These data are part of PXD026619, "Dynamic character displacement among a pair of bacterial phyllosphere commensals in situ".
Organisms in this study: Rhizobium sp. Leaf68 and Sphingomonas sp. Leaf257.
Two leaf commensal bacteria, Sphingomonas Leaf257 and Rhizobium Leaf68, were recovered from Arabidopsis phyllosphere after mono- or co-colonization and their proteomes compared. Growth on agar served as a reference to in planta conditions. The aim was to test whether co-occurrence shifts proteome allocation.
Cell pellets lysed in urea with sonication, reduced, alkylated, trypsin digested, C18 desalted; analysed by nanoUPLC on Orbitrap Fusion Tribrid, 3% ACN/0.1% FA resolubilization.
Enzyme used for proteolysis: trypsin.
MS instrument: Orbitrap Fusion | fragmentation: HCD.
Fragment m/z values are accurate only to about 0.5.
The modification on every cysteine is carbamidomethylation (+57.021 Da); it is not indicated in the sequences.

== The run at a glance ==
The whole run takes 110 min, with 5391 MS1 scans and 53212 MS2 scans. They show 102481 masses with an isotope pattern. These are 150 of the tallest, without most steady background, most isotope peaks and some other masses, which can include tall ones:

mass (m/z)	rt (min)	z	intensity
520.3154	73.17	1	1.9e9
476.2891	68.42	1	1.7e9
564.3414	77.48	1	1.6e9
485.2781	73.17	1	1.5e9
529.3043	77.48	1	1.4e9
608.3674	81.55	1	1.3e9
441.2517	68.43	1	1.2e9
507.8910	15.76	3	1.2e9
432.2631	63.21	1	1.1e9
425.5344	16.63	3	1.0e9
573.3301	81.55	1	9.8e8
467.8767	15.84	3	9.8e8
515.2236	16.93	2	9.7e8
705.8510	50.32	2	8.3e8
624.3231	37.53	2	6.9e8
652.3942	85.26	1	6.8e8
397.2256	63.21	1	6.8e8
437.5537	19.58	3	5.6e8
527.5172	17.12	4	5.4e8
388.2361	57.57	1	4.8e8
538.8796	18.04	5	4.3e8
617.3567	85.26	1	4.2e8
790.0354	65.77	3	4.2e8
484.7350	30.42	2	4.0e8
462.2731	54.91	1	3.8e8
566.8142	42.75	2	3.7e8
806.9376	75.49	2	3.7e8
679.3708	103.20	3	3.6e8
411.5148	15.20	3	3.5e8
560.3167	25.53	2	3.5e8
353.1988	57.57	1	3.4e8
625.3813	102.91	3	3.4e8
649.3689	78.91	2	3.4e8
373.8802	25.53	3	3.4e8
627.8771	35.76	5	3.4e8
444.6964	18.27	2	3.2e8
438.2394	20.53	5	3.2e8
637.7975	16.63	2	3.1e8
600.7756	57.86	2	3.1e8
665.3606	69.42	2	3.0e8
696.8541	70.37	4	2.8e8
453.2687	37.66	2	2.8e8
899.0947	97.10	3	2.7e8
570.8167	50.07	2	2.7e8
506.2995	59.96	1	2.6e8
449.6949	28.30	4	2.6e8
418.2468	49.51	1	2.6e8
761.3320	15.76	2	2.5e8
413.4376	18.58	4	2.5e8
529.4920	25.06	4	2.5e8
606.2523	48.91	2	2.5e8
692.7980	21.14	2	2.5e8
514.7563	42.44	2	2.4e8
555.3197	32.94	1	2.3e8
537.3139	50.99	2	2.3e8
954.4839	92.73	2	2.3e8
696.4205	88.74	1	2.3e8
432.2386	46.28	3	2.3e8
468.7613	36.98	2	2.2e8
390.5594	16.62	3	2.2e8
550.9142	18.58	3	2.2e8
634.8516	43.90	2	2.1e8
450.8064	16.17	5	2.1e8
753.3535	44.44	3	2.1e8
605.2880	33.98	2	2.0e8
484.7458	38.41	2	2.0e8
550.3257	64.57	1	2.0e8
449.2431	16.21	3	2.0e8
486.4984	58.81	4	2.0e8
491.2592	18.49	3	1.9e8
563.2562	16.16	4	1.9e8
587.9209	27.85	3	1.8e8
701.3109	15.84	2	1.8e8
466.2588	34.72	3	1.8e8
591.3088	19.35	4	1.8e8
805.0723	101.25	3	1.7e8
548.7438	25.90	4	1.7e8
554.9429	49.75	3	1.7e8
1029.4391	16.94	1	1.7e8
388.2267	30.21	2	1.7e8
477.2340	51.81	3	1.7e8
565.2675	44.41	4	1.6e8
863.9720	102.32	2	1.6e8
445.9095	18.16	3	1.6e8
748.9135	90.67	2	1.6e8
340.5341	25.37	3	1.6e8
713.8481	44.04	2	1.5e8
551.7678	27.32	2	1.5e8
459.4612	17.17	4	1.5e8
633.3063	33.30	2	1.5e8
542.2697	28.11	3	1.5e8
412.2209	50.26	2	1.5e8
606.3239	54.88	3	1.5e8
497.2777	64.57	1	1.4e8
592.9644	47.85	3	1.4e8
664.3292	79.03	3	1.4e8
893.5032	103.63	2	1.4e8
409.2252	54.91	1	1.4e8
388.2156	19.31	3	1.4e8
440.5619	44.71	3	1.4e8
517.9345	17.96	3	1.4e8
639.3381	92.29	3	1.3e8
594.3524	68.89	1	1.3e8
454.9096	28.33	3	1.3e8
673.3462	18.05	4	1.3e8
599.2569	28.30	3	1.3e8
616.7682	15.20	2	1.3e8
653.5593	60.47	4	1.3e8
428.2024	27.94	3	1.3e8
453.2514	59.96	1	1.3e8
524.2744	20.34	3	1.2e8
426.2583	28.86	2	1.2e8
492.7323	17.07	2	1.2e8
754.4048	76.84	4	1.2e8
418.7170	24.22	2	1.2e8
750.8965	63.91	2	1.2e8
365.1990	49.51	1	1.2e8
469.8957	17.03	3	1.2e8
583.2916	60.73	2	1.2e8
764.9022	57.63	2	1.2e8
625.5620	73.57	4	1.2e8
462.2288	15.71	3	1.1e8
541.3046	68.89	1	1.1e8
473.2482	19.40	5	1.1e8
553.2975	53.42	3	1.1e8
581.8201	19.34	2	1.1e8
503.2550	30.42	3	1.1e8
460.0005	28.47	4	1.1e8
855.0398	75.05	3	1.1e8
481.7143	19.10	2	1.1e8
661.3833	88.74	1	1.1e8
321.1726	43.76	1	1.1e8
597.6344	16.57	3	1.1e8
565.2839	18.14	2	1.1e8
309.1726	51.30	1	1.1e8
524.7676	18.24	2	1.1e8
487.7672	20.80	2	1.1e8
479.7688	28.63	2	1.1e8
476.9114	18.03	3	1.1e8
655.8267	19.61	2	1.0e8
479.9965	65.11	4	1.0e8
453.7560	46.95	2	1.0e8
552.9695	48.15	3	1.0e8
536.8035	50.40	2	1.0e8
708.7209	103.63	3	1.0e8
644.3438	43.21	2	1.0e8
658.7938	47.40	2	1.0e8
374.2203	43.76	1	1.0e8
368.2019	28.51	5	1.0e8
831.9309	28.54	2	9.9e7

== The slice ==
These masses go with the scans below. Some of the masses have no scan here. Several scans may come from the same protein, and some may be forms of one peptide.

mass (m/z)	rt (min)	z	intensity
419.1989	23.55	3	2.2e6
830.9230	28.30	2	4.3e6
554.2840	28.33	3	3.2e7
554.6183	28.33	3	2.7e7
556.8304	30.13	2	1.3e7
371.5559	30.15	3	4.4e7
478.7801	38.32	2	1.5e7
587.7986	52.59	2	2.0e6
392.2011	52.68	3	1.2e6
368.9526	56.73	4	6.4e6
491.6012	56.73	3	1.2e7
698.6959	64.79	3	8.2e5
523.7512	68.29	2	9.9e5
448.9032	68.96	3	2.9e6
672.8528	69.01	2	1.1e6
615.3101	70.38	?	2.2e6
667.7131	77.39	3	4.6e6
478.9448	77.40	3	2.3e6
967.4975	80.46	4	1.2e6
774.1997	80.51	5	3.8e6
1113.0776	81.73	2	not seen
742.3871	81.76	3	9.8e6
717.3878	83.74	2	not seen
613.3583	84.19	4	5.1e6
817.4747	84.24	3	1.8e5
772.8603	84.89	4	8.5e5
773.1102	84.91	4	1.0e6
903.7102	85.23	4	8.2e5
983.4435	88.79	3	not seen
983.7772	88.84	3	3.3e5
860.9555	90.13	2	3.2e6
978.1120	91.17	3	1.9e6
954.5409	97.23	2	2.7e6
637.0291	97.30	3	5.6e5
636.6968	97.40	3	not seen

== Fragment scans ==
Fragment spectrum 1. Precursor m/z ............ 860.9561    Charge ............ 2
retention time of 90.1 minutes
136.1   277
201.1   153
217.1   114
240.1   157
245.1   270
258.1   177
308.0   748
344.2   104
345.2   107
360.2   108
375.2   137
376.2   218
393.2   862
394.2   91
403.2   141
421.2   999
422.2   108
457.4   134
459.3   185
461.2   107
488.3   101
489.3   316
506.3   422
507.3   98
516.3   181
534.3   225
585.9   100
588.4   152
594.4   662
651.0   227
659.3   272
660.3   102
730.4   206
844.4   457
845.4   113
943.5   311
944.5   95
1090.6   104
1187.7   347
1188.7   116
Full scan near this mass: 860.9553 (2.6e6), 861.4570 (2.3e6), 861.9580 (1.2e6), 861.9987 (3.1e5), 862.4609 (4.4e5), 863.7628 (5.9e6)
Peaks accounted for: 421.2 [b4]; 393.2 [a4]; 594.4 [y11(2+)]; 844.4 [y8]; 506.3 [a5]; 1187.7 [y11]; 943.5 [y9]; 136.1 [imm Y]; 659.3 [y6]; 651.0 [y12(2+)]; 534.3 [b5]; 730.4 [y7]; 459.3 [y4]; 516.3 [b5-18]; 258.1 [b3]; 240.1 [b3-18]; 201.1 [b2]; 588.4 [y5]; 403.2 [b4-18]; 1188.7 [y11 M+1]; 845.4 [y8 M+1]; 422.2 [b4 M+1]; 360.2 [y3]; 1090.6 [y10]; 660.3 [y6 M+1]; 944.5 [y9 M+1]
Putative peptide: LSGYLPFVNAAEVANR
Chance of being right: 0.99
Runners-up: none found

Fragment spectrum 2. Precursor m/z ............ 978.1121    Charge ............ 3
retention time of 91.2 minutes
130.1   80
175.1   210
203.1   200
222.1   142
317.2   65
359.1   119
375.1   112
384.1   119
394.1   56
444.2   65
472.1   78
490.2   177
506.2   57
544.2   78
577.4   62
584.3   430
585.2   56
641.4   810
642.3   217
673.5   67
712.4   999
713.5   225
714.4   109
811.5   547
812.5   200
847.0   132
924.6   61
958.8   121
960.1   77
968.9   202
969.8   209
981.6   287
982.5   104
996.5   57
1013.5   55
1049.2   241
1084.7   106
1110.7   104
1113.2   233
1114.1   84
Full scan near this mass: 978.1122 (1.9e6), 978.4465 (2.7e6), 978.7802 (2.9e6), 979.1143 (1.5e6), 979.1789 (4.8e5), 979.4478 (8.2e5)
Peaks accounted for: 712.4 [y8]; 641.4 [y7]; 811.5 [y9]; 584.3 [y6]; 981.6 [y11]; 1049.2 [y20(2+)]; 1113.2 [y22(2+)]; 713.5 [y8 M+1]; 642.3 [y7 M+1]; 175.1 [y1 or a2]; 968.9 [y19(2+)]; 812.5 [y9 M+1]; 203.1 [b2]; 490.2 [b5]; 847.0 [y17(2+)]; 375.1 [b4]; 1084.7 [y21(2+)]; 1110.7 [y12]; 982.5 [y11 M+1]; 472.1 [b5-18]; 317.2 [y3]; 924.6 [y10]; 585.2 [y6 M+1]
Putative peptide: MAGDDFAGACPFHGDCLEGLVAGPGIAAR
Chance of being right: 0.99
Runners-up: none found

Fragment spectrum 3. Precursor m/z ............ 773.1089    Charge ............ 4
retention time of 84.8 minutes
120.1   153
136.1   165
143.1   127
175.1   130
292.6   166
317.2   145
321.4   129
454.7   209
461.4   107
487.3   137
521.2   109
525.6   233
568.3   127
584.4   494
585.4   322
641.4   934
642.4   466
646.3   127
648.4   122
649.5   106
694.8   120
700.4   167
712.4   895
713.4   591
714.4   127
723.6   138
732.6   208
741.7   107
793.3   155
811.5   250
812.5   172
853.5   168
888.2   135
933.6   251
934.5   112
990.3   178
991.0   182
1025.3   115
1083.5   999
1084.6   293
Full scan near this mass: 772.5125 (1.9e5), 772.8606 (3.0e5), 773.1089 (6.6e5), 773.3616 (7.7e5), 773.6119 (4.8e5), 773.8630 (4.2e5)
Peaks accounted for: 641.4 [y7]; 712.4 [y8]; 584.4 [y6]; 642.4 [y7 M+1]; 933.6 [b17(2+)]; 811.5 [y9]; 990.3 [b18(2+)]; 853.5 [b16(2+)]; 793.3 [b7 or b22(3+)]; 120.1 [imm F]; 317.2 [y3]; 723.6 [y21(3+)]; 487.3 [y5]; 175.1 [y1]; 321.4 [y7(2+)]; 646.3 [b6]; 461.4 [b9(2+)]
Putative peptide: RMAGDDFAGACPFHGDCLEGLVAGPGIAAR isolated at M+1
Chance of being right: 0.90
Runners-up: none found

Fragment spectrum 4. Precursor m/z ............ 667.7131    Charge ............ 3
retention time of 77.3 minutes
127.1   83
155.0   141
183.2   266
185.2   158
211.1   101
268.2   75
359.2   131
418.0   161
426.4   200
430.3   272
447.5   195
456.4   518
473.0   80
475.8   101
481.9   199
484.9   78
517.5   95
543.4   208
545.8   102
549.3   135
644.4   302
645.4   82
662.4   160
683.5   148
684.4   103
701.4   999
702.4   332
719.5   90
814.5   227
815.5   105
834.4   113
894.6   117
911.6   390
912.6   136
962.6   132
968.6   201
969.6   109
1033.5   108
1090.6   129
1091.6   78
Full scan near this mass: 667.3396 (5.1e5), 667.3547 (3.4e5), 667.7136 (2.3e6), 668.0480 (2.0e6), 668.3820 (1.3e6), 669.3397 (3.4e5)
Peaks accounted for: 701.4 [y7]; 456.4 [y9(2+)]; 911.6 [y9]; 702.4 [y7 M+1]; 644.4 [y6]; 430.3 [y4]; 814.5 [y8]; 543.4 [y5]; 968.6 [y10]; 481.9 [b9(2+)]; 418.0 [b8(2+)]; 662.4 [b6]; 185.2 [a2]; 683.5 [y7-18]; 912.6 [y9 M+1]; 549.3 [b5]; 962.6 [b9]; 359.2 [y3]; 1090.6 [b11]; 834.4 [b8]; 969.6 [y10 M+1]; 1033.5 [b10]; 815.5 [y8 M+1]; 545.8 [b11(2+)]; 475.8 [y10-18(2+)]; 211.1 [b4(2+)]; 517.5 [b10(2+)]; 719.5 [b7]; 484.9 [y10(2+)]; 1091.6 [b11 M+1]
Putative peptide: IVHAQLGDQAGPLGTLALAR
Chance of being right: 0.99
Runners-up: none found

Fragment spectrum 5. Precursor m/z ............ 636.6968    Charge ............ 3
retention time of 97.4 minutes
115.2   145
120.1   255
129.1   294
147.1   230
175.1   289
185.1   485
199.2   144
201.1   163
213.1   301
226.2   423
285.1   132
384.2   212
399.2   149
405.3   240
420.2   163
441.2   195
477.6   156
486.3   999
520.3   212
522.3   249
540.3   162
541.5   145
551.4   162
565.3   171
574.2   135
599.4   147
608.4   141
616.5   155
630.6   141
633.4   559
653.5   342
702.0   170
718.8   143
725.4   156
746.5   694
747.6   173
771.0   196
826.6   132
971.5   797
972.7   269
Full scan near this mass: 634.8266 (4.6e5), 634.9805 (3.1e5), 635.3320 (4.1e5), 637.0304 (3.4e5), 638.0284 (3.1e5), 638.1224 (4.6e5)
Peaks accounted for: 486.3 [y8(2+)]; 971.5 [y8]; 746.5 [y6]; 633.4 [y5]; 185.1 [a2]; 653.5 [b8]; 213.1 [b2]; 175.1 [y1]; 972.7 [y8 M+1]; 405.3 [y3]; 520.3 [y4]; 747.6 [y6 M+1]
Putative peptide: IVIGGGVGVGQPQLLDMVR
Chance of being right: 0.90
Runners-up: none found

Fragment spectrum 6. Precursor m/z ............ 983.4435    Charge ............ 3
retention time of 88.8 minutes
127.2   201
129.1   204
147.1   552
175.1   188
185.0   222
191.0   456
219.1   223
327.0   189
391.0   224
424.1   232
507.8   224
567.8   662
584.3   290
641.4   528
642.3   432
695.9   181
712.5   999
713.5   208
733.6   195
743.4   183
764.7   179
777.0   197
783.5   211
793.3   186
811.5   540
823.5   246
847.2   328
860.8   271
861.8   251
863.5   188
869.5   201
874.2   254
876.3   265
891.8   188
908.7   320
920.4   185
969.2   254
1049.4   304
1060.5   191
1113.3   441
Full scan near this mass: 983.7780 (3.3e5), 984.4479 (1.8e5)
Compared with scan 2, the neutral mass is about 15.99 Da heavier. Recurring here: that scan's y6, y7, y8, y9, y17(2+), y19(2+), y20(2+) and y22(2+). Shifted by that mass: that scan's b2 to 219.1.
Peaks accounted for: 712.5 [y8]; 811.5 [y9]; 641.4 [y7]; 191.0 [a2]; 1113.3 [y22(2+)]; 847.2 [y17(2+)]; 1049.4 [y20(2+)]; 584.3 [y6]; 969.2 [y19(2+)]; 219.1 [b2]; 783.5 [b15(2+)]; 713.5 [y8 M+1]; 1060.5 [b20-18(2+)]; 863.5 [b16(2+)]; 175.1 [y1]; 891.8 [y26(3+)]
Putative peptide: M[Oxidation]AGDDFAGACPFHGDCLEGLVAGPGIAAR
Chance of being right: 0.99
Runners-up: none found

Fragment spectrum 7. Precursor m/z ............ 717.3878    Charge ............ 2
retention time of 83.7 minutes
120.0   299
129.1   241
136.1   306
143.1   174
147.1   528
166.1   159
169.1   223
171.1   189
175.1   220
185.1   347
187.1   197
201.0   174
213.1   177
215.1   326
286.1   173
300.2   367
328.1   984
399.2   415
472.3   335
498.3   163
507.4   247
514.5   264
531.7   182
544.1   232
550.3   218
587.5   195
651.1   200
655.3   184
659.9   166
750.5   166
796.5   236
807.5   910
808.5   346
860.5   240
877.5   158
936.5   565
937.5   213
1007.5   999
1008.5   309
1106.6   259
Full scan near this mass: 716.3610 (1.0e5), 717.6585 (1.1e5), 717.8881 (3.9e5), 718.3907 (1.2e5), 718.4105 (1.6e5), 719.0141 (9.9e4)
Peaks accounted for: 1007.5 [y9]; 328.1 [b3]; 807.5 [y7]; 936.5 [y8]; 300.2 [a3]; 808.5 [y7 M+1]; 472.3 [y4]; 215.1 [b2]; 1008.5 [y9 M+1]; 136.1 [imm Y]; 1106.6 [y10]; 175.1 [y1]; 937.5 [y8 M+1]; 187.1 [a2]; 587.5 [y5]; 750.5 [y6]; 498.3 [b5]
Putative peptide: VDIVAEGYDIALR
Chance of being right: 0.95
Runners-up: none found

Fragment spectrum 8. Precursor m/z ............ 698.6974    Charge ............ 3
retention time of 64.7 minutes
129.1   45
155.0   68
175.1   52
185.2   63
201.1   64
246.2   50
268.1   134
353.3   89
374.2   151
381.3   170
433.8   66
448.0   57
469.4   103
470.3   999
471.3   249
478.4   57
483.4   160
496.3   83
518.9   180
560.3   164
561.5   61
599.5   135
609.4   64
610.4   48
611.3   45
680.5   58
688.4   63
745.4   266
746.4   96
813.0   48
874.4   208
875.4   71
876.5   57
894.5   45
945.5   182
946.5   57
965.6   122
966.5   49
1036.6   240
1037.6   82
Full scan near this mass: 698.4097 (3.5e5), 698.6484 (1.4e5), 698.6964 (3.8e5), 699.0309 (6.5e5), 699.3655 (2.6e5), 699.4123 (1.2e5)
Peaks accounted for: 745.4 [y7]; 1036.6 [b11]; 874.4 [y8]; 945.5 [y9]; 518.9 [b11(2+)]; 560.3 [y5]; 483.4 [b10(2+)]; 374.2 [y4]; 965.6 [b10]; 746.4 [y7 M+1]; 1037.6 [b11 M+1]; 875.4 [y8 M+1]; 609.4 [a6]; 688.4 [y6]; 561.5 [y5 M+1]; 946.5 [y9 M+1]; 448.0 [b9(2+)]; 175.1 [y1]; 246.2 [y2]; 966.5 [b10 M+1]; 894.5 [b9]
Putative peptide: VAIHTDVTGAALAEGQWGAAR
Chance of being right: 0.99
Runners-up: none found

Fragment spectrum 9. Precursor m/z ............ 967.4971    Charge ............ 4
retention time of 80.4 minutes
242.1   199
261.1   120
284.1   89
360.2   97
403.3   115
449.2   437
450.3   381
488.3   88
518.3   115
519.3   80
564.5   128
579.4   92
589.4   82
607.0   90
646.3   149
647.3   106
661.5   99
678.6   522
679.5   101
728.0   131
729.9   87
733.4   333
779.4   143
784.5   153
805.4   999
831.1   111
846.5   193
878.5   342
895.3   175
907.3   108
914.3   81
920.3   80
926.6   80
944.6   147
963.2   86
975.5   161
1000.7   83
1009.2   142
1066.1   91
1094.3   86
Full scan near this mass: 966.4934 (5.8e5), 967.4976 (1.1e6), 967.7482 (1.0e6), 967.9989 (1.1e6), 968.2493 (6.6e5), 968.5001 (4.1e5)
Peaks accounted for: 805.4 [y23(3+)]; 678.6 [b12(2+)]; 733.4 [y7]; 242.1 [b2]; 846.5 [y8]; 895.3 [y17(2+)]; 975.5 [y9]; 646.3 [y6]; 944.6 [y18(2+)]; 1009.2 [y19(2+)]; 728.0 [b13(2+)]; 564.5 [b10(2+)]; 518.3 [y4]; 403.3 [y3]; 831.1 [y16(2+)]; 488.3 [y9(2+)]; 729.9 [y21(3+)]; 1094.3 [y21(2+)]; 963.2 [prec-18(4+)]; 589.4 [y5]; 914.3 [b8 or y26(3+)]
Putative peptide: LQLGYSHDVNIDVPEGLEVKTPDATTVEISGADKQK
Chance of being right: 0.99
Runners-up: none found

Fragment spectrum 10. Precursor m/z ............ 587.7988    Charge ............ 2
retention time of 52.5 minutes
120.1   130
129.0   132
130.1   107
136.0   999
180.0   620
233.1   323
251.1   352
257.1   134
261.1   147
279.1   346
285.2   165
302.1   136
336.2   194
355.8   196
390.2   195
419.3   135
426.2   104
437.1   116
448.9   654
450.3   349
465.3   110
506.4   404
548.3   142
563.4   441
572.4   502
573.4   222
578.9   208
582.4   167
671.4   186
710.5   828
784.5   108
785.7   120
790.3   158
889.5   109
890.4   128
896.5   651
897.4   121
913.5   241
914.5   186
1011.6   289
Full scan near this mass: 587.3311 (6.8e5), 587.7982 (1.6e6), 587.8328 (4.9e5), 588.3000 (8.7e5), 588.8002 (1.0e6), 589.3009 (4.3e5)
Peaks accounted for: 710.5 [y5]; 448.9 [y7(2+)]; 896.5 [y7]; 563.4 [y4]; 506.4 [y8(2+)]; 251.1 [a2]; 450.3 [y3]; 279.1 [b2]; 1011.6 [y8]; 578.9 [prec-18(2+)]; 355.8 [y5(2+)]; 336.2 [b3]; 285.2 [y2-18]; 261.1 [b2-18]; 120.1 [imm F]; 897.4 [y7 M+1]; 465.3 [b4]
Putative peptide: YDGEFIFRK
Chance of being right: 0.99
Runners-up: none found

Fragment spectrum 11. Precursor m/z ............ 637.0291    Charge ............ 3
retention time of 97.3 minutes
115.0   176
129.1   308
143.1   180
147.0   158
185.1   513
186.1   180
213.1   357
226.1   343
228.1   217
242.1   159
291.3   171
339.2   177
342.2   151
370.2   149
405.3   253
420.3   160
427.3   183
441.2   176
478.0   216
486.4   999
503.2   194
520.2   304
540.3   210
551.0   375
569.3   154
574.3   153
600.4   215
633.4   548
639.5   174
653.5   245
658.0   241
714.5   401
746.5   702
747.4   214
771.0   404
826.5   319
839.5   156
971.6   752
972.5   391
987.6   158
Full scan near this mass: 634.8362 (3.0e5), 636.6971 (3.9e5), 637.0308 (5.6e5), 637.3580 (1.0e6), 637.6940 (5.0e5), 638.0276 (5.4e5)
Peaks accounted for: 486.4 [y8(2+)]; 971.6 [y8]; 746.5 [y6]; 633.4 [y5]; 185.1 [a2]; 972.5 [y8 M+1]; 213.1 [b2]; 520.2 [y4]; 405.3 [y3]; 653.5 [b8]; 747.4 [y6 M+1]; 503.2 [y4-17]; 839.5 [y17-18(2+)]
Putative peptide: IVIGGGVGVGQPQLLDMVR isolated at M+1
Chance of being right: 0.90
Runners-up: none found

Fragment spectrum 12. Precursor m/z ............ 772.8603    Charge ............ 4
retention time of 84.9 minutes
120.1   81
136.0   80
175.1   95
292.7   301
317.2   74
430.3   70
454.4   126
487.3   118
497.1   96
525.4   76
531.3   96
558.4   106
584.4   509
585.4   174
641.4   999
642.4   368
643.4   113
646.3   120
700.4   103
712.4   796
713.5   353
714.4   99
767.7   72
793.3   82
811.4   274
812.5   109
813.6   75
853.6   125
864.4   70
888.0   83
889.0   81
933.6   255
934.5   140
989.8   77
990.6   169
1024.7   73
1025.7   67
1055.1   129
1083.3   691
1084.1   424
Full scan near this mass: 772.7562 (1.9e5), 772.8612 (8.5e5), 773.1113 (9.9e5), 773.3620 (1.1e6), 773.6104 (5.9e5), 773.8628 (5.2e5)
Against scan 2, this peptide measures about 156.10 Da heavier. Shared peaks include scan 2's y3, y6, y7, y8 and y9. Moved by the same mass: that scan's b4 to 531.3 (b5 here), b5 to 646.3 (b6 here).
Peaks accounted for: 641.4 [y7]; 712.4 [y8]; 1083.3 [b20(2+)]; 584.4 [y6]; 642.4 [y7 M+1]; 713.5 [y8 M+1]; 292.7 [y6(2+)]; 811.4 [y9]; 933.6 [b17(2+)]; 585.4 [y6 M+1]; 853.6 [b16(2+) or y25(3+)]; 646.3 [b6]; 487.3 [y5]; 812.5 [y9 M+1]; 531.3 [b5]; 497.1 [b10(2+)]; 175.1 [y1]; 793.3 [b7]; 120.1 [imm F]; 989.8 [b18(2+)]; 317.2 [y3]; 430.3 [y4]; 864.4 [b8]
Putative peptide: RMAGDDFAGACPFHGDCLEGLVAGPGIAAR
Chance of being right: 0.99
Runners-up: none found

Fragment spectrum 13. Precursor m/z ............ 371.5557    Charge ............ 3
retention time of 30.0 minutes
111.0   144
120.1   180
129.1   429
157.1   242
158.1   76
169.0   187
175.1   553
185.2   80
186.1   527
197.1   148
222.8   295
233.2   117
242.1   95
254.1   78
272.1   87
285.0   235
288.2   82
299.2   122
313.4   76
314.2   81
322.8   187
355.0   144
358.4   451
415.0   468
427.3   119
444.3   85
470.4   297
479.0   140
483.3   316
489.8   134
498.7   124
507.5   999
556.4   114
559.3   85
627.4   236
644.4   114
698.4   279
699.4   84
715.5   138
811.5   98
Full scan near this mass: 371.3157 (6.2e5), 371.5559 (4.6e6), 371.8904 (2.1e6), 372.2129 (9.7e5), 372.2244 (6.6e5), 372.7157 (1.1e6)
Peaks accounted for: 507.5 [y9(2+)]; 175.1 [y1]; 415.0 [y7(2+)]; 358.4 [y6(2+)]; 129.1 [a2]; 222.8 [y3(2+)]; 157.1 [b2 or y1-18]; 285.0 [b3]; 322.8 [y5(2+)]; 479.0 [y8(2+)]; 715.5 [y6]; 427.3 [y3-17]; 556.4 [y4-17]; 644.4 [y5]; 444.3 [y3]
Putative peptide: VGQLAAEIRR
Chance of being right: 0.70
Runners-up: VGQIAAEIRR 0.25
The sequence fits with Ile and with Leu.

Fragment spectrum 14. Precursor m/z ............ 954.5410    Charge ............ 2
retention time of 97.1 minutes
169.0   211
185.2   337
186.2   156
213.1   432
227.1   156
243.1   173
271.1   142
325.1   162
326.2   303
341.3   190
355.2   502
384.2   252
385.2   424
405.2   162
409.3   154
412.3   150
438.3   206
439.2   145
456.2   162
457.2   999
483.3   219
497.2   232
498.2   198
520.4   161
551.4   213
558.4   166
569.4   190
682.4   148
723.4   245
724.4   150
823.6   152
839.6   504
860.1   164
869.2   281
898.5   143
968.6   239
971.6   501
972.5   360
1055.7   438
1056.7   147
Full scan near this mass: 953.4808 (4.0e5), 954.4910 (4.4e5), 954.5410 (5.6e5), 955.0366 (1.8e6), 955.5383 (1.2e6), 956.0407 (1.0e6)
Same neutral mass as scan 5, at another charge and at about the same time. The peaks in common include scan 5's b2, y3, y4 and y8.
Peaks accounted for: 839.6 [y17-18(2+)]; 355.2 [a4]; 971.6 [y8]; 213.1 [b2]; 972.5 [y8 M+1]; 185.2 [a2]; 326.2 [b3]; 497.2 [b6]; 405.2 [y3]; 520.4 [y4]; 412.3 [a5]
Putative peptide: IVIGGGVGVGQPQLLDMVR
Chance of being right: 0.90
Runners-up: none found

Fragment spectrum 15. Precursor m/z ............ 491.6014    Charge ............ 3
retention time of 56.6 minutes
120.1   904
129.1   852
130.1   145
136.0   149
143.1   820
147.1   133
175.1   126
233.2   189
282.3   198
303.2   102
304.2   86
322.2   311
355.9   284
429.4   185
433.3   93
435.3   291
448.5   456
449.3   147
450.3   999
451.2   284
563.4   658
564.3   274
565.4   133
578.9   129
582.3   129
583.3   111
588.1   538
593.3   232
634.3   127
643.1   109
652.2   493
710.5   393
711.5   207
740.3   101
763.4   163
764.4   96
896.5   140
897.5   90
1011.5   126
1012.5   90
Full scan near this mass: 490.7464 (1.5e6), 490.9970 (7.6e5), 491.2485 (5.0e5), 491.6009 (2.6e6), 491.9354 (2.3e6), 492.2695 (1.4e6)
Compared with scan 10, this peptide measures about 298.20 Da heavier. Shared peaks include scan 10's y3, y4, y5, y5(2+), y7, y7(2+) and y8. Shifted by that mass: scan 10's b3 to 634.3 (b6 here), b4 to 763.4 (b7 here).
Peaks accounted for: 450.3 [y3]; 120.1 [imm F]; 129.1 [y1-18]; 143.1 [a2]; 563.4 [y4]; 588.1 [y9(2+)]; 652.2 [y10(2+)]; 448.5 [y7(2+)]; 710.5 [y5]; 435.3 [y10(3+)]; 355.9 [y5(2+)]; 451.2 [y3 M+1]; 564.3 [y4 M+1]; 711.5 [y5 M+1]; 282.3 [y4(2+) or b3-17]; 763.4 [b7]; 136.0 [imm Y]; 896.5 [y7]; 147.1 [y1]; 578.9 [y9-18(2+)]; 634.3 [b6]; 1011.5 [y8]; 643.1 [y10-18(2+)]; 303.2 [y2]; 764.4 [b7 M+1]; 433.3 [y3-17]; 897.5 [y7 M+1]; 1012.5 [y8 M+1]
Putative peptide: GIKYDGEFIFRK
Chance of being right: 0.99
Runners-up: none found

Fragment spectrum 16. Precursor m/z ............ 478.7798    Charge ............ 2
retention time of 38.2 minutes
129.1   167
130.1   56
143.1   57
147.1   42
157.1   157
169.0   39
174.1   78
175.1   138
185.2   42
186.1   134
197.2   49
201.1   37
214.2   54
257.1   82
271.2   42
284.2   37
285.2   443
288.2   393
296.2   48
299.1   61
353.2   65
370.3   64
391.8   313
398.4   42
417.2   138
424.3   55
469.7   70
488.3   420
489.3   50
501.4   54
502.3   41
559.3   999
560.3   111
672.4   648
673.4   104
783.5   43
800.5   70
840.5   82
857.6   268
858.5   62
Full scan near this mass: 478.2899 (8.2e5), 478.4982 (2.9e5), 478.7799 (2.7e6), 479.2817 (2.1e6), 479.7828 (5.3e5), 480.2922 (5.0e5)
Peaks accounted for: 559.3 [y5]; 672.4 [y6]; 285.2 [b3]; 488.3 [y4]; 288.2 [y2]; 857.6 [y8]; 129.1 [a2]; 157.1 [b2]; 417.2 [y3]; 175.1 [y1]; 560.3 [y5 M+1]; 673.4 [y6 M+1]; 257.1 [a3]; 840.5 [y8-17]; 800.5 [y7]; 370.3 [a4]; 858.5 [y8 M+1]; 489.3 [y4 M+1]; 783.5 [y7-17]
Putative peptide: VGQLAAEIR
Chance of being right: 0.70
Runners-up: VGQIAAEIR 0.25
The sequence fits with Ile and with Leu.

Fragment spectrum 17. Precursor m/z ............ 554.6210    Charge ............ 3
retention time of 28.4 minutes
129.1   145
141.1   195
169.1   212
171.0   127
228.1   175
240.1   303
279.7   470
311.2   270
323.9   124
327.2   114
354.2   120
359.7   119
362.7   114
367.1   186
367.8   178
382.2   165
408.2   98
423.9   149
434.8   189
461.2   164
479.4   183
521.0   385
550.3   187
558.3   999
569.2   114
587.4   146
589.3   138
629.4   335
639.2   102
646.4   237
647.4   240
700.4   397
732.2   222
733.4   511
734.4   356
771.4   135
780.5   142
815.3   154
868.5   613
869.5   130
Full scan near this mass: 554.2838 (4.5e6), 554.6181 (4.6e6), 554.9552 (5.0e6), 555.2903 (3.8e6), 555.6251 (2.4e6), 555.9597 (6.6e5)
Peaks accounted for: 733.4 [y7]; 521.0 [y15(3+)]; 646.4 [y6]; 732.2 [y14(2+)]; 367.1 [b4-18 or y7(2+)]; 479.4 [y9-18(2+)]; 815.3 [b8]; 423.9 [y8(2+)]; 587.4 [b6]; 129.1 [y1-18]; 780.5 [y15(2+)]; 589.3 [y5]; 171.0 [a2]; 323.9 [y6(2+)]; 569.2 [b6-18]; 639.2 [y12(2+)]; 408.2 [b8(2+)]
Putative peptide: TPDATTVEISGADKQK isolated at M+1
Chance of being right: 0.99
Runners-up: none found

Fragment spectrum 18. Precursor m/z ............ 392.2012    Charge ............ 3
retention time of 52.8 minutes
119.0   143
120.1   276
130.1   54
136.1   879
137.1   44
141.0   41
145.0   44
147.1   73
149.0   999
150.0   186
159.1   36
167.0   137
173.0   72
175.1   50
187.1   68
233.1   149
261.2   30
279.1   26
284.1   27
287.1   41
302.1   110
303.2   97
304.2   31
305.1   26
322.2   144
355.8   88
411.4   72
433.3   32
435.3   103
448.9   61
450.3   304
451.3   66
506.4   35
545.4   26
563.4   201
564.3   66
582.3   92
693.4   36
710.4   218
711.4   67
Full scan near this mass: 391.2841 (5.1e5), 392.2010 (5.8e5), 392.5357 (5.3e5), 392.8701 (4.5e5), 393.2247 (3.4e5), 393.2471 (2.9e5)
The same neutral mass as scan 10, at another charge and at about the same time. Shared peaks include that scan's b2, y3, y4, y5, y5(2+) and y7(2+).
Peaks accounted for: 136.1 [imm Y]; 450.3 [y3]; 120.1 [imm F]; 710.4 [y5]; 563.4 [y4]; 233.1 [b4(2+)]; 303.2 [y2]; 355.8 [y5(2+)]; 147.1 [y1]; 711.4 [y5 M+1]; 564.3 [y4 M+1]; 451.3 [y3 M+1]; 448.9 [y7(2+)]; 130.1 [y1-17]; 693.4 [y5-17]; 433.3 [y3-17]; 279.1 [b2]
Putative peptide: YDGEFIFRK
Chance of being right: 0.99
Runners-up: none found

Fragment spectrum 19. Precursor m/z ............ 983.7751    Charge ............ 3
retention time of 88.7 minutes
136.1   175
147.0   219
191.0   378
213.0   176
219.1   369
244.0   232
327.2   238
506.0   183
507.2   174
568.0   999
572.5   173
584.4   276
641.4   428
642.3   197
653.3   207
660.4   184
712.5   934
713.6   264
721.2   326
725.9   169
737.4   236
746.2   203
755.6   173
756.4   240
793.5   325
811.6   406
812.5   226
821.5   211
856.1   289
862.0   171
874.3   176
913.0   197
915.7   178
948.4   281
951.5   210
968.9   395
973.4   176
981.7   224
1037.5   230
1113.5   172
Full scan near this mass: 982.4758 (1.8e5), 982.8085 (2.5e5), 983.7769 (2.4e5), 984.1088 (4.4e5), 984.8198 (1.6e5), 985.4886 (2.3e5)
Peaks accounted for: 712.5 [y8]; 641.4 [y7]; 811.6 [y9]; 968.9 [y19(2+)]; 191.0 [a2]; 219.1 [b2]; 793.5 [y9-18]; 584.4 [y6]; 713.6 [y8 M+1]; 327.2 [b6(2+)]; 812.5 [y9 M+1]; 981.7 [y11]; 653.3 [b6]; 642.3 [y7 M+1]; 725.9 [b14(2+)]
Putative peptide: M[Oxidation]AGDDFAGACPFHGDCLEGLVAGPGIAAR isolated at M+1
Chance of being right: 0.90
Runners-up: none found

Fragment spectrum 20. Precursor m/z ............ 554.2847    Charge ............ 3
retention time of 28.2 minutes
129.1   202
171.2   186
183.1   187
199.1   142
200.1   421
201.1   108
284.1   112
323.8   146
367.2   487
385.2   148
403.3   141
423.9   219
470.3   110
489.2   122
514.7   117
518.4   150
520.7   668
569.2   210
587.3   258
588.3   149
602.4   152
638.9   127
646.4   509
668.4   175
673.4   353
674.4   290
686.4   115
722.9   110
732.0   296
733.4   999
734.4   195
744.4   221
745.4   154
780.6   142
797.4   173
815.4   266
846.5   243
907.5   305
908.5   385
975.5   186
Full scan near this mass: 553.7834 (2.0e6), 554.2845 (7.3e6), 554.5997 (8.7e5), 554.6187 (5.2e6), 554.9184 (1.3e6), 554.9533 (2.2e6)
Relative to scan 9, the neutral mass is about 2206.13 Da lighter. Shared peaks include scan 9's y3, y4, y6, y7, y8 and y9.
Peaks accounted for: 733.4 [y7]; 520.7 [y15(3+)]; 646.4 [y6]; 367.2 [b4-18 or y7(2+)]; 732.0 [y14(2+)]; 815.4 [b8]; 587.3 [b6]; 846.5 [y8]; 423.9 [y8(2+)]; 569.2 [b6-18]; 129.1 [y1-18]; 734.4 [y7 M+1]; 171.2 [a2]; 975.5 [y9]; 668.4 [b7-18]; 797.4 [b8-18]; 518.4 [y4]; 385.2 [b4]; 323.8 [y6(2+)]; 199.1 [b2]; 780.6 [y15(2+)]; 403.3 [y3]; 638.9 [y12(2+)]; 686.4 [b7]; 722.9 [y14-18(2+)]
Putative peptide: TPDATTVEISGADKQK
Chance of being right: 0.99
Runners-up: none found

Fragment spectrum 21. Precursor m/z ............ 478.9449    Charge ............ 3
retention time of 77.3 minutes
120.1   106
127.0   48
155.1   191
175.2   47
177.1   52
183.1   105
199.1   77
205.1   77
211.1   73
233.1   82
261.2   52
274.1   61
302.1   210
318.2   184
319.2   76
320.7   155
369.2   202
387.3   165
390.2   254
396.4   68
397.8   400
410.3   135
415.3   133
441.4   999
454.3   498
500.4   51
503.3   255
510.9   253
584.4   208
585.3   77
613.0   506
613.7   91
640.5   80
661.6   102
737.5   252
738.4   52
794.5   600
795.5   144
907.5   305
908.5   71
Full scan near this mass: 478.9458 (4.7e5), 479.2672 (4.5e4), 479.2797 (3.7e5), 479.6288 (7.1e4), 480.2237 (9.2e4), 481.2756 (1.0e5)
Peaks accounted for: 441.4 [y13(3+)]; 794.5 [y8]; 613.0 [y12(2+)]; 454.3 [y9(2+)]; 397.8 [y8(2+)]; 907.5 [y9]; 503.3 [y5]; 390.2 [y4]; 510.9 [y10(2+)]; 737.5 [y7]; 302.1 [y3-17]; 584.4 [y11(2+)]; 369.2 [y7(2+)]; 387.3 [a4]; 320.7 [y6(2+)]; 415.3 [b4]; 120.1 [imm F]; 183.1 [a2]; 661.6 [y13(2+)]; 640.5 [y6]; 211.1 [b2]; 908.5 [y9 M+1]; 738.4 [y7 M+1]; 500.4 [a5]; 175.2 [y1]
Putative peptide: LPGFIIGPHLASGR
Chance of being right: 0.99
Runners-up: none found

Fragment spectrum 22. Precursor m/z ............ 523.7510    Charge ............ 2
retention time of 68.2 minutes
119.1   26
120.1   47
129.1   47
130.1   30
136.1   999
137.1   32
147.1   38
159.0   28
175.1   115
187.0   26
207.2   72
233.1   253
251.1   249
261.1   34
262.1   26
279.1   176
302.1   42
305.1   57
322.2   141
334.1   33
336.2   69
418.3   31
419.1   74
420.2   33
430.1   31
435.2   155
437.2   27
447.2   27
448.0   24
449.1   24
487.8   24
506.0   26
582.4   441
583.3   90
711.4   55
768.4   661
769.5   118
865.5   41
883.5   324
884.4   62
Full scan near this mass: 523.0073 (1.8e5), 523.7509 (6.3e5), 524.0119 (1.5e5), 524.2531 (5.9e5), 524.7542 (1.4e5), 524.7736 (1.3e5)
Relative to scan 18, the neutral mass is about 128.09 Da lighter. Shared peaks include scan 18's b2. Moved by the same mass: that scan's y2 to 175.1 (y1 here), y3 to 322.2 (y2 here), y4 to 435.2 (y3 here), y5 to 582.4 (y4 here).
Peaks accounted for: 768.4 [y6]; 582.4 [y4]; 883.5 [y7]; 251.1 [a2]; 279.1 [b2]; 435.2 [y3]; 322.2 [y2]; 769.5 [y6 M+1]; 175.1 [y1]; 583.3 [y4 M+1]; 336.2 [b3]; 884.4 [y7 M+1]; 305.1 [y2-17]; 711.4 [y5]; 120.1 [imm F]; 865.5 [y7-18]; 261.1 [b2-18]; 418.3 [y3-17]; 437.2 [a4]; 447.2 [b4-18]
Putative peptide: YDGEFIFR
Chance of being right: 0.99
Runners-up: none found

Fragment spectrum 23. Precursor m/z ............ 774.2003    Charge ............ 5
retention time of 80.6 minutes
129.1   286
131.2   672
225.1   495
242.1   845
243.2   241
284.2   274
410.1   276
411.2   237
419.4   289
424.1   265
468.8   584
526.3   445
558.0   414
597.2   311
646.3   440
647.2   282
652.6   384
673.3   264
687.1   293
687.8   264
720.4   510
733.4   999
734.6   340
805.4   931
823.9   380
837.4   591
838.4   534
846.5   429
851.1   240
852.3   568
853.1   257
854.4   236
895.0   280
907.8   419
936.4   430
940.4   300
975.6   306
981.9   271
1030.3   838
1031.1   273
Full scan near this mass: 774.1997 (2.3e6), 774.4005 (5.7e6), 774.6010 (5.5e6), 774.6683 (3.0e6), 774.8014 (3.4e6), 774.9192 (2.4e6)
Same neutral mass as scan 9, in a different charge state and at about the same time. The peaks in common include scan 9's b2, y6, y7, y8, y9, y17(2+) and y23(3+).
Peaks accounted for: 733.4 [y7]; 805.4 [y23(3+)]; 242.1 [b2]; 225.1 [b2-17]; 646.3 [y6]; 846.5 [y8]; 734.6 [y7 M+1]; 975.6 [y9]; 129.1 [y1-18 or y2-18(2+)]; 895.0 [y17(2+)]; 981.9 [b18-18(2+) or b18-17(2+)]; 424.1 [y8(2+)]; 673.3 [y19(3+)]
Putative peptide: LQLGYSHDVNIDVPEGLEVKTPDATTVEISGADKQK
Chance of being right: 0.90
Runners-up: none found

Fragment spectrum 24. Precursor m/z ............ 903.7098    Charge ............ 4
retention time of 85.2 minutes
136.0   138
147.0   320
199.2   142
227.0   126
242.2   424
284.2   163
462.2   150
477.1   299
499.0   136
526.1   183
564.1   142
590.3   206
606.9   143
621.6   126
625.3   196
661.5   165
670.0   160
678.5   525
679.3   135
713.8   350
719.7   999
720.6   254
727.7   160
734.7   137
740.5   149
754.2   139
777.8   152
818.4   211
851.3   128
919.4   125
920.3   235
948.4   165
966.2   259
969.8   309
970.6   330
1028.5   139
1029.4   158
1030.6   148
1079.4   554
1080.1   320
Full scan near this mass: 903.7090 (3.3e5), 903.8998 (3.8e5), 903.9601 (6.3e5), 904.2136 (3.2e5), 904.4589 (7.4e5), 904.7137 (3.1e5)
Peaks accounted for: 719.7 [y21(3+) or y7]; 1079.4 [y21(2+)]; 678.5 [b12(2+)]; 242.2 [b2]; 147.0 [y1]; 477.1 [y5]; 966.2 [y19(2+)]; 818.4 [y8]; 590.3 [y6]; 1030.6 [y20(2+)]; 136.0 [imm Y]; 919.4 [y9]
Putative peptide: LQLGYSHDVNIDVPEGLEVKTPDATTVEISGADK isolated at M+1
Chance of being right: 0.90
Runners-up: none found

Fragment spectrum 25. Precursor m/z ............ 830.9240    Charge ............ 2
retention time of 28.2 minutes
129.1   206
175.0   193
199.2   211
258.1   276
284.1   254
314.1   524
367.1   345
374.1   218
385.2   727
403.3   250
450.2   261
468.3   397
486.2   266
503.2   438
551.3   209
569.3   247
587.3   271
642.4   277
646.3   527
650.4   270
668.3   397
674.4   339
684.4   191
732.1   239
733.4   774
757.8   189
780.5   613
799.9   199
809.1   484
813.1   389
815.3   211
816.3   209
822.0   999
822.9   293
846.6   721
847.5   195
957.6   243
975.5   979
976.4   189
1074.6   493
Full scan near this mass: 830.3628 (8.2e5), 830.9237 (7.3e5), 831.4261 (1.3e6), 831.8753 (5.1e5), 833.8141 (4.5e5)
The same neutral mass as scan 20, at another charge and at about the same time. Shared peaks include scan 20's b8, y3, y6, y7, y8, y9, y14(2+) and y15(2+).
Peaks accounted for: 822.0 [prec-18(2+)]; 975.5 [y9]; 733.4 [y7]; 385.2 [b4]; 846.6 [y8]; 780.5 [y15(2+)]; 646.3 [y6]; 314.1 [b3]; 1074.6 [y10]; 468.3 [b5-18]; 668.3 [b7-18]; 367.1 [b4-18]; 674.4 [y13(2+)]; 258.1 [y2-17]; 587.3 [b6]; 486.2 [b5]; 403.3 [y3]; 569.3 [b6-18]; 732.1 [y14(2+)]; 199.2 [b2]; 815.3 [b8]; 129.1 [y1-18]; 847.5 [y8 M+1]; 976.4 [y9 M+1]
Putative peptide: TPDATTVEISGADKQK
Chance of being right: 0.99
Runners-up: none found

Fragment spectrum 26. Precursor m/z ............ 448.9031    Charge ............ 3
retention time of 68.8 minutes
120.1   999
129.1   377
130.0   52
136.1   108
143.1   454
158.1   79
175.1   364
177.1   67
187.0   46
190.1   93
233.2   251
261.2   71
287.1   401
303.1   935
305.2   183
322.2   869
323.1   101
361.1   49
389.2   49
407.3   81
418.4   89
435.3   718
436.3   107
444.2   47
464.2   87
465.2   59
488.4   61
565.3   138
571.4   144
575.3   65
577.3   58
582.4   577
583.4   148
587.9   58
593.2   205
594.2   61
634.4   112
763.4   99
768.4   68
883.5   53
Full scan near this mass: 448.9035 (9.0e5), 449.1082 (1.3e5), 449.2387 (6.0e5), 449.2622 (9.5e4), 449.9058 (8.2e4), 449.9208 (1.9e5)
Compared with scan 15, the neutral mass is about 128.09 Da lighter. The peaks in common include scan 15's b6 and b7. Shifted by that mass: that scan's y2 to 175.1 (y1 here), y3 to 322.2 (y2 here), y4 to 435.3 (y3 here), y5 to 582.4 (y4 here), y7 to 768.4 (y6 here).
Peaks accounted for: 120.1 [imm F]; 322.2 [y2]; 435.3 [y3]; 582.4 [y4]; 143.1 [a2]; 175.1 [y1]; 305.2 [y2-17]; 583.4 [y4 M+1]; 565.3 [y4-17]; 634.4 [b6]; 136.1 [imm Y]; 436.3 [y3 M+1]; 763.4 [b7]; 158.1 [y1-17]; 768.4 [y6]; 577.3 [b5]; 587.9 [y9(2+)]; 883.5 [y7]; 444.2 [b4-18]
Putative peptide: GIKYDGEFIFR
Chance of being right: 0.99
Runners-up: none found

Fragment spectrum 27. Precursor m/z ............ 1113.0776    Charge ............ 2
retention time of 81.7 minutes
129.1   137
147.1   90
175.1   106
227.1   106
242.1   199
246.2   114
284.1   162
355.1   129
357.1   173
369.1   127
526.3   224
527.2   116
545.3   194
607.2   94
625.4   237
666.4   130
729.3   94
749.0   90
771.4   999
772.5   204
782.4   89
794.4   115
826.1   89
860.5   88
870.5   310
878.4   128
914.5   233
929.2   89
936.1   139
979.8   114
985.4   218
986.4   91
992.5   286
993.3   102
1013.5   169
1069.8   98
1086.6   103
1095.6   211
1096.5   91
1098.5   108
Peaks accounted for: 771.4 [y7]; 870.5 [y8]; 992.5 [y18(2+)]; 914.5 [b8]; 985.4 [y9 or a9]; 772.5 [y7 M+1]; 242.1 [b2]; 545.3 [y5]; 357.1 [y3-18]; 1013.5 [b9]; 936.1 [y17(2+)]; 129.1 [y1-18]; 355.1 [b3]; 246.2 [y2]; 1098.5 [y10]; 147.1 [y1]; 782.4 [b7-17 or y14(2+)]; 826.1 [y15(2+)]
Putative peptide: LQLGYSHDVNIDVPEGLEVK
Chance of being right: 0.99
Runners-up: none found

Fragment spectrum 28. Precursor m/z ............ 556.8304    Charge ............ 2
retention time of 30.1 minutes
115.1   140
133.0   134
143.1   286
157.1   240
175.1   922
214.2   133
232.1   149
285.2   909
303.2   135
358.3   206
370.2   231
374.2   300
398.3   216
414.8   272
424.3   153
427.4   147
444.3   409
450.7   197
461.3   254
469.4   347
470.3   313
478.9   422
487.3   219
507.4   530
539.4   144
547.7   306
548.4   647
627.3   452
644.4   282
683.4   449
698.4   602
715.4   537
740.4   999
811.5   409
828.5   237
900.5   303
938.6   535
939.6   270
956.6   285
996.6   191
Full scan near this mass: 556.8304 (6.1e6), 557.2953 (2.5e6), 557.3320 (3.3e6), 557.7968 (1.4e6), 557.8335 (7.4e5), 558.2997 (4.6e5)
Peaks accounted for: 175.1 [y1]; 285.2 [b3]; 715.4 [y6]; 938.6 [b9]; 507.4 [y9(2+)]; 478.9 [y8(2+)]; 444.3 [y3]; 469.4 [b5]; 547.7 [prec-18(2+)]; 956.6 [y8]; 644.4 [y5]; 414.8 [y7(2+)]; 939.6 [b9 M+1]; 157.1 [b2]; 828.5 [y7]; 370.2 [a4]; 398.3 [b4]; 358.3 [y6(2+)]; 996.6 [y9-17]; 427.4 [y3-17]
Putative peptide: VGQLAAEIRR
Chance of being right: 0.70
Runners-up: VGQIAAEIRR 0.25
The sequence fits with Ile and with Leu.

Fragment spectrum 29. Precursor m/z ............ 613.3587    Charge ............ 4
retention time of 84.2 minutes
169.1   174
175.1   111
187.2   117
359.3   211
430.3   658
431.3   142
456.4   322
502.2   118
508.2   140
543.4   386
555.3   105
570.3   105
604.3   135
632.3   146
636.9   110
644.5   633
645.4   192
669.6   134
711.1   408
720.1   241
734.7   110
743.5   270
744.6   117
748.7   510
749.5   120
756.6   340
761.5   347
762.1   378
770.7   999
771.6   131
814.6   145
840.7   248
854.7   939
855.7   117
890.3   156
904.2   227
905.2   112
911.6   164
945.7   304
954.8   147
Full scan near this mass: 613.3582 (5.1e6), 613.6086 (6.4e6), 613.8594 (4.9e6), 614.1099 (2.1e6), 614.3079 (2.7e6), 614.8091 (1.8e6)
Peaks accounted for: 770.7 [b14(2+)]; 854.7 [b16(2+)]; 430.3 [y4]; 644.5 [y6]; 711.1 [b13-18(2+)]; 543.4 [y5]; 761.5 [b14-18(2+)]; 456.4 [y9(2+)]; 945.7 [b18-18(2+)]; 743.5 [y7]; 720.1 [b13(2+)]; 904.2 [b17(2+)]; 359.3 [y3]; 645.4 [y6 M+1]; 911.6 [y9]; 954.8 [b18(2+)]; 814.6 [y8]; 431.3 [y4 M+1]; 669.6 [b12(2+)]; 744.6 [y7 M+1]; 175.1 [y1]; 636.9 [b18(3+)]; 555.3 [b5]; 570.3 [b10(2+) or b16(3+)]
Putative peptide: GRDILVSERLPTTTPAVTLAALR
Chance of being right: 0.99
Runners-up: none found

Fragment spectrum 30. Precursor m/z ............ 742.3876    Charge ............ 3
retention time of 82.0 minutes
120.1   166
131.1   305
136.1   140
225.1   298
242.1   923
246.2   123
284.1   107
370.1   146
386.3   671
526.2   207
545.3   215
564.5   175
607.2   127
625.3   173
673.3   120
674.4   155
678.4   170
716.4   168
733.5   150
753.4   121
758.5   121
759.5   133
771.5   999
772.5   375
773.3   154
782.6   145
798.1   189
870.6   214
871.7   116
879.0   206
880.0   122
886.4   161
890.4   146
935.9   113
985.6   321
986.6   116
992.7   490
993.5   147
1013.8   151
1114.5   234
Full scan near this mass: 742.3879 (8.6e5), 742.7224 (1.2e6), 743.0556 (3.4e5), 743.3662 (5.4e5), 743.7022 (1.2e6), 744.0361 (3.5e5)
Same neutral mass as scan 27, in a different charge state and at about the same time. Shared peaks include scan 27's b2, y2, y5, y7, y8, y17(2+) and y18(2+).
Peaks accounted for: 771.5 [y7]; 242.1 [b2]; 386.3 [y7(2+)]; 992.7 [y18(2+)]; 772.5 [y7 M+1]; 985.6 [y9]; 225.1 [b2-17]; 545.3 [y5]; 870.6 [y8]; 564.5 [b10(2+)]; 678.4 [b12(2+)]; 674.4 [y6]; 782.6 [y14(2+)]; 136.1 [imm Y]; 607.2 [y11(2+)]; 246.2 [y2]; 753.4 [y7-18]; 871.7 [y8 M+1]; 986.6 [y9 M+1]; 935.9 [y17(2+)]
Putative peptide: LQLGYSHDVNIDVPEGLEVK
Chance of being right: 0.99
Runners-up: none found

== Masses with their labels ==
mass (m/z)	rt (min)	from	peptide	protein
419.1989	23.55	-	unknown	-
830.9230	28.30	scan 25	TPDATTVEISGADKQK	rplF
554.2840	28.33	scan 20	TPDATTVEISGADKQK	rplF
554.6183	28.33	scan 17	TPDATTVEISGADKQK isolated at M+1	rplF
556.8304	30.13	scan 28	VGQLAAEIRR (I or L uncertain)	rplF
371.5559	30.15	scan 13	VGQLAAEIRR (I or L uncertain)	rplF
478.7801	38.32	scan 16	VGQLAAEIR (I or L uncertain)	rplF
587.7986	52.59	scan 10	YDGEFIFRK	rplF
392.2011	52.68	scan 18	YDGEFIFRK	rplF
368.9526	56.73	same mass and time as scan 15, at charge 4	GIKYDGEFIFRK	rplF
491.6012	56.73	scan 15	GIKYDGEFIFRK	rplF
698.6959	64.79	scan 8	VAIHTDVTGAALAEGQWGAAR	fructokinase (A0ABU5LLL9)
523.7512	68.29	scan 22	YDGEFIFR	rplF
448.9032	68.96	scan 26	GIKYDGEFIFR	rplF
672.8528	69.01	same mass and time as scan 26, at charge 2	GIKYDGEFIFR	rplF
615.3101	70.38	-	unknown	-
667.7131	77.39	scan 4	IVHAQLGDQAGPLGTLALAR	fructokinase (A0ABU5LLL9)
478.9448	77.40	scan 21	LPGFIIGPHLASGR	LysR family transcriptional regulator (A0A7Y7UQT6)
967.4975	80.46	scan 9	LQLGYSHDVNIDVPEGLEVKTPDATTVEISGADKQK	rplF
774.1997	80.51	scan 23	LQLGYSHDVNIDVPEGLEVKTPDATTVEISGADKQK	rplF
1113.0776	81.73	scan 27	LQLGYSHDVNIDVPEGLEVK	rplF
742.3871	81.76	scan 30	LQLGYSHDVNIDVPEGLEVK	rplF
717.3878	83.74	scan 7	VDIVAEGYDIALR	LysR family transcriptional regulator (A0A7Y7UQT6)
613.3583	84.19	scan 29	GRDILVSERLPTTTPAVTLAALR	fructokinase (A0ABU5LLL9)
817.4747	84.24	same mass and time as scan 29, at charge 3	GRDILVSERLPTTTPAVTLAALR	fructokinase (A0ABU5LLL9)
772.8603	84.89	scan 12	RMAGDDFAGACPFHGDCLEGLVAGPGIAAR	fructokinase (A0ABU5LLL9)
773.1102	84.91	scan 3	RMAGDDFAGACPFHGDCLEGLVAGPGIAAR isolated at M+1	fructokinase (A0ABU5LLL9)
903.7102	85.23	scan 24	LQLGYSHDVNIDVPEGLEVKTPDATTVEISGADK isolated at M+1	rplF
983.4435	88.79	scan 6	M[Oxidation]AGDDFAGACPFHGDCLEGLVAGPGIAAR	fructokinase (A0ABU5LLL9)
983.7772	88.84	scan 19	M[Oxidation]AGDDFAGACPFHGDCLEGLVAGPGIAAR isolated at M+1	fructokinase (A0ABU5LLL9)
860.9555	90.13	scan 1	LSGYLPFVNAAEVANR	fructokinase (A0ABU5LLL9)
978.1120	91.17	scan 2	MAGDDFAGACPFHGDCLEGLVAGPGIAAR	fructokinase (A0ABU5LLL9)
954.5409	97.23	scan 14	IVIGGGVGVGQPQLLDMVR	fructokinase (A0ABU5LLL9)
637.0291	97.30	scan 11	IVIGGGVGVGQPQLLDMVR isolated at M+1	fructokinase (A0ABU5LLL9)
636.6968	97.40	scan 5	IVIGGGVGVGQPQLLDMVR	fructokinase (A0ABU5LLL9)

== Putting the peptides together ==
- Scans 1, 2, 3, 4, 5, 6, 8, 11, 12, 14, 19 and 29: 7 peptides of fructokinase (N4G62_02125, A0ABU5LLL9, Sphingomonas sanguinis). These scans cover residues 26-48, 108-128, 168-197, 235-253 and 260-295 of its 299 residues.
- Scans 7 and 21: 2 peptides of LysR family transcriptional regulator (HKX05_07910, A0A7Y7UQT6, Sphingomonas sanguinis). These scans cover residues 134-146 and 240-253 of its 307 residues.
- Scans 9, 10, 13, 15, 16, 17, 18, 20, 22, 23, 24, 25, 26, 27, 28 and 30: 10 peptides of Large ribosomal subunit protein uL6 (rplF, A0A147ITQ4, Sphingomonas sanguinis). These scans cover residues 105-150 and 161-172 of its 177 residues.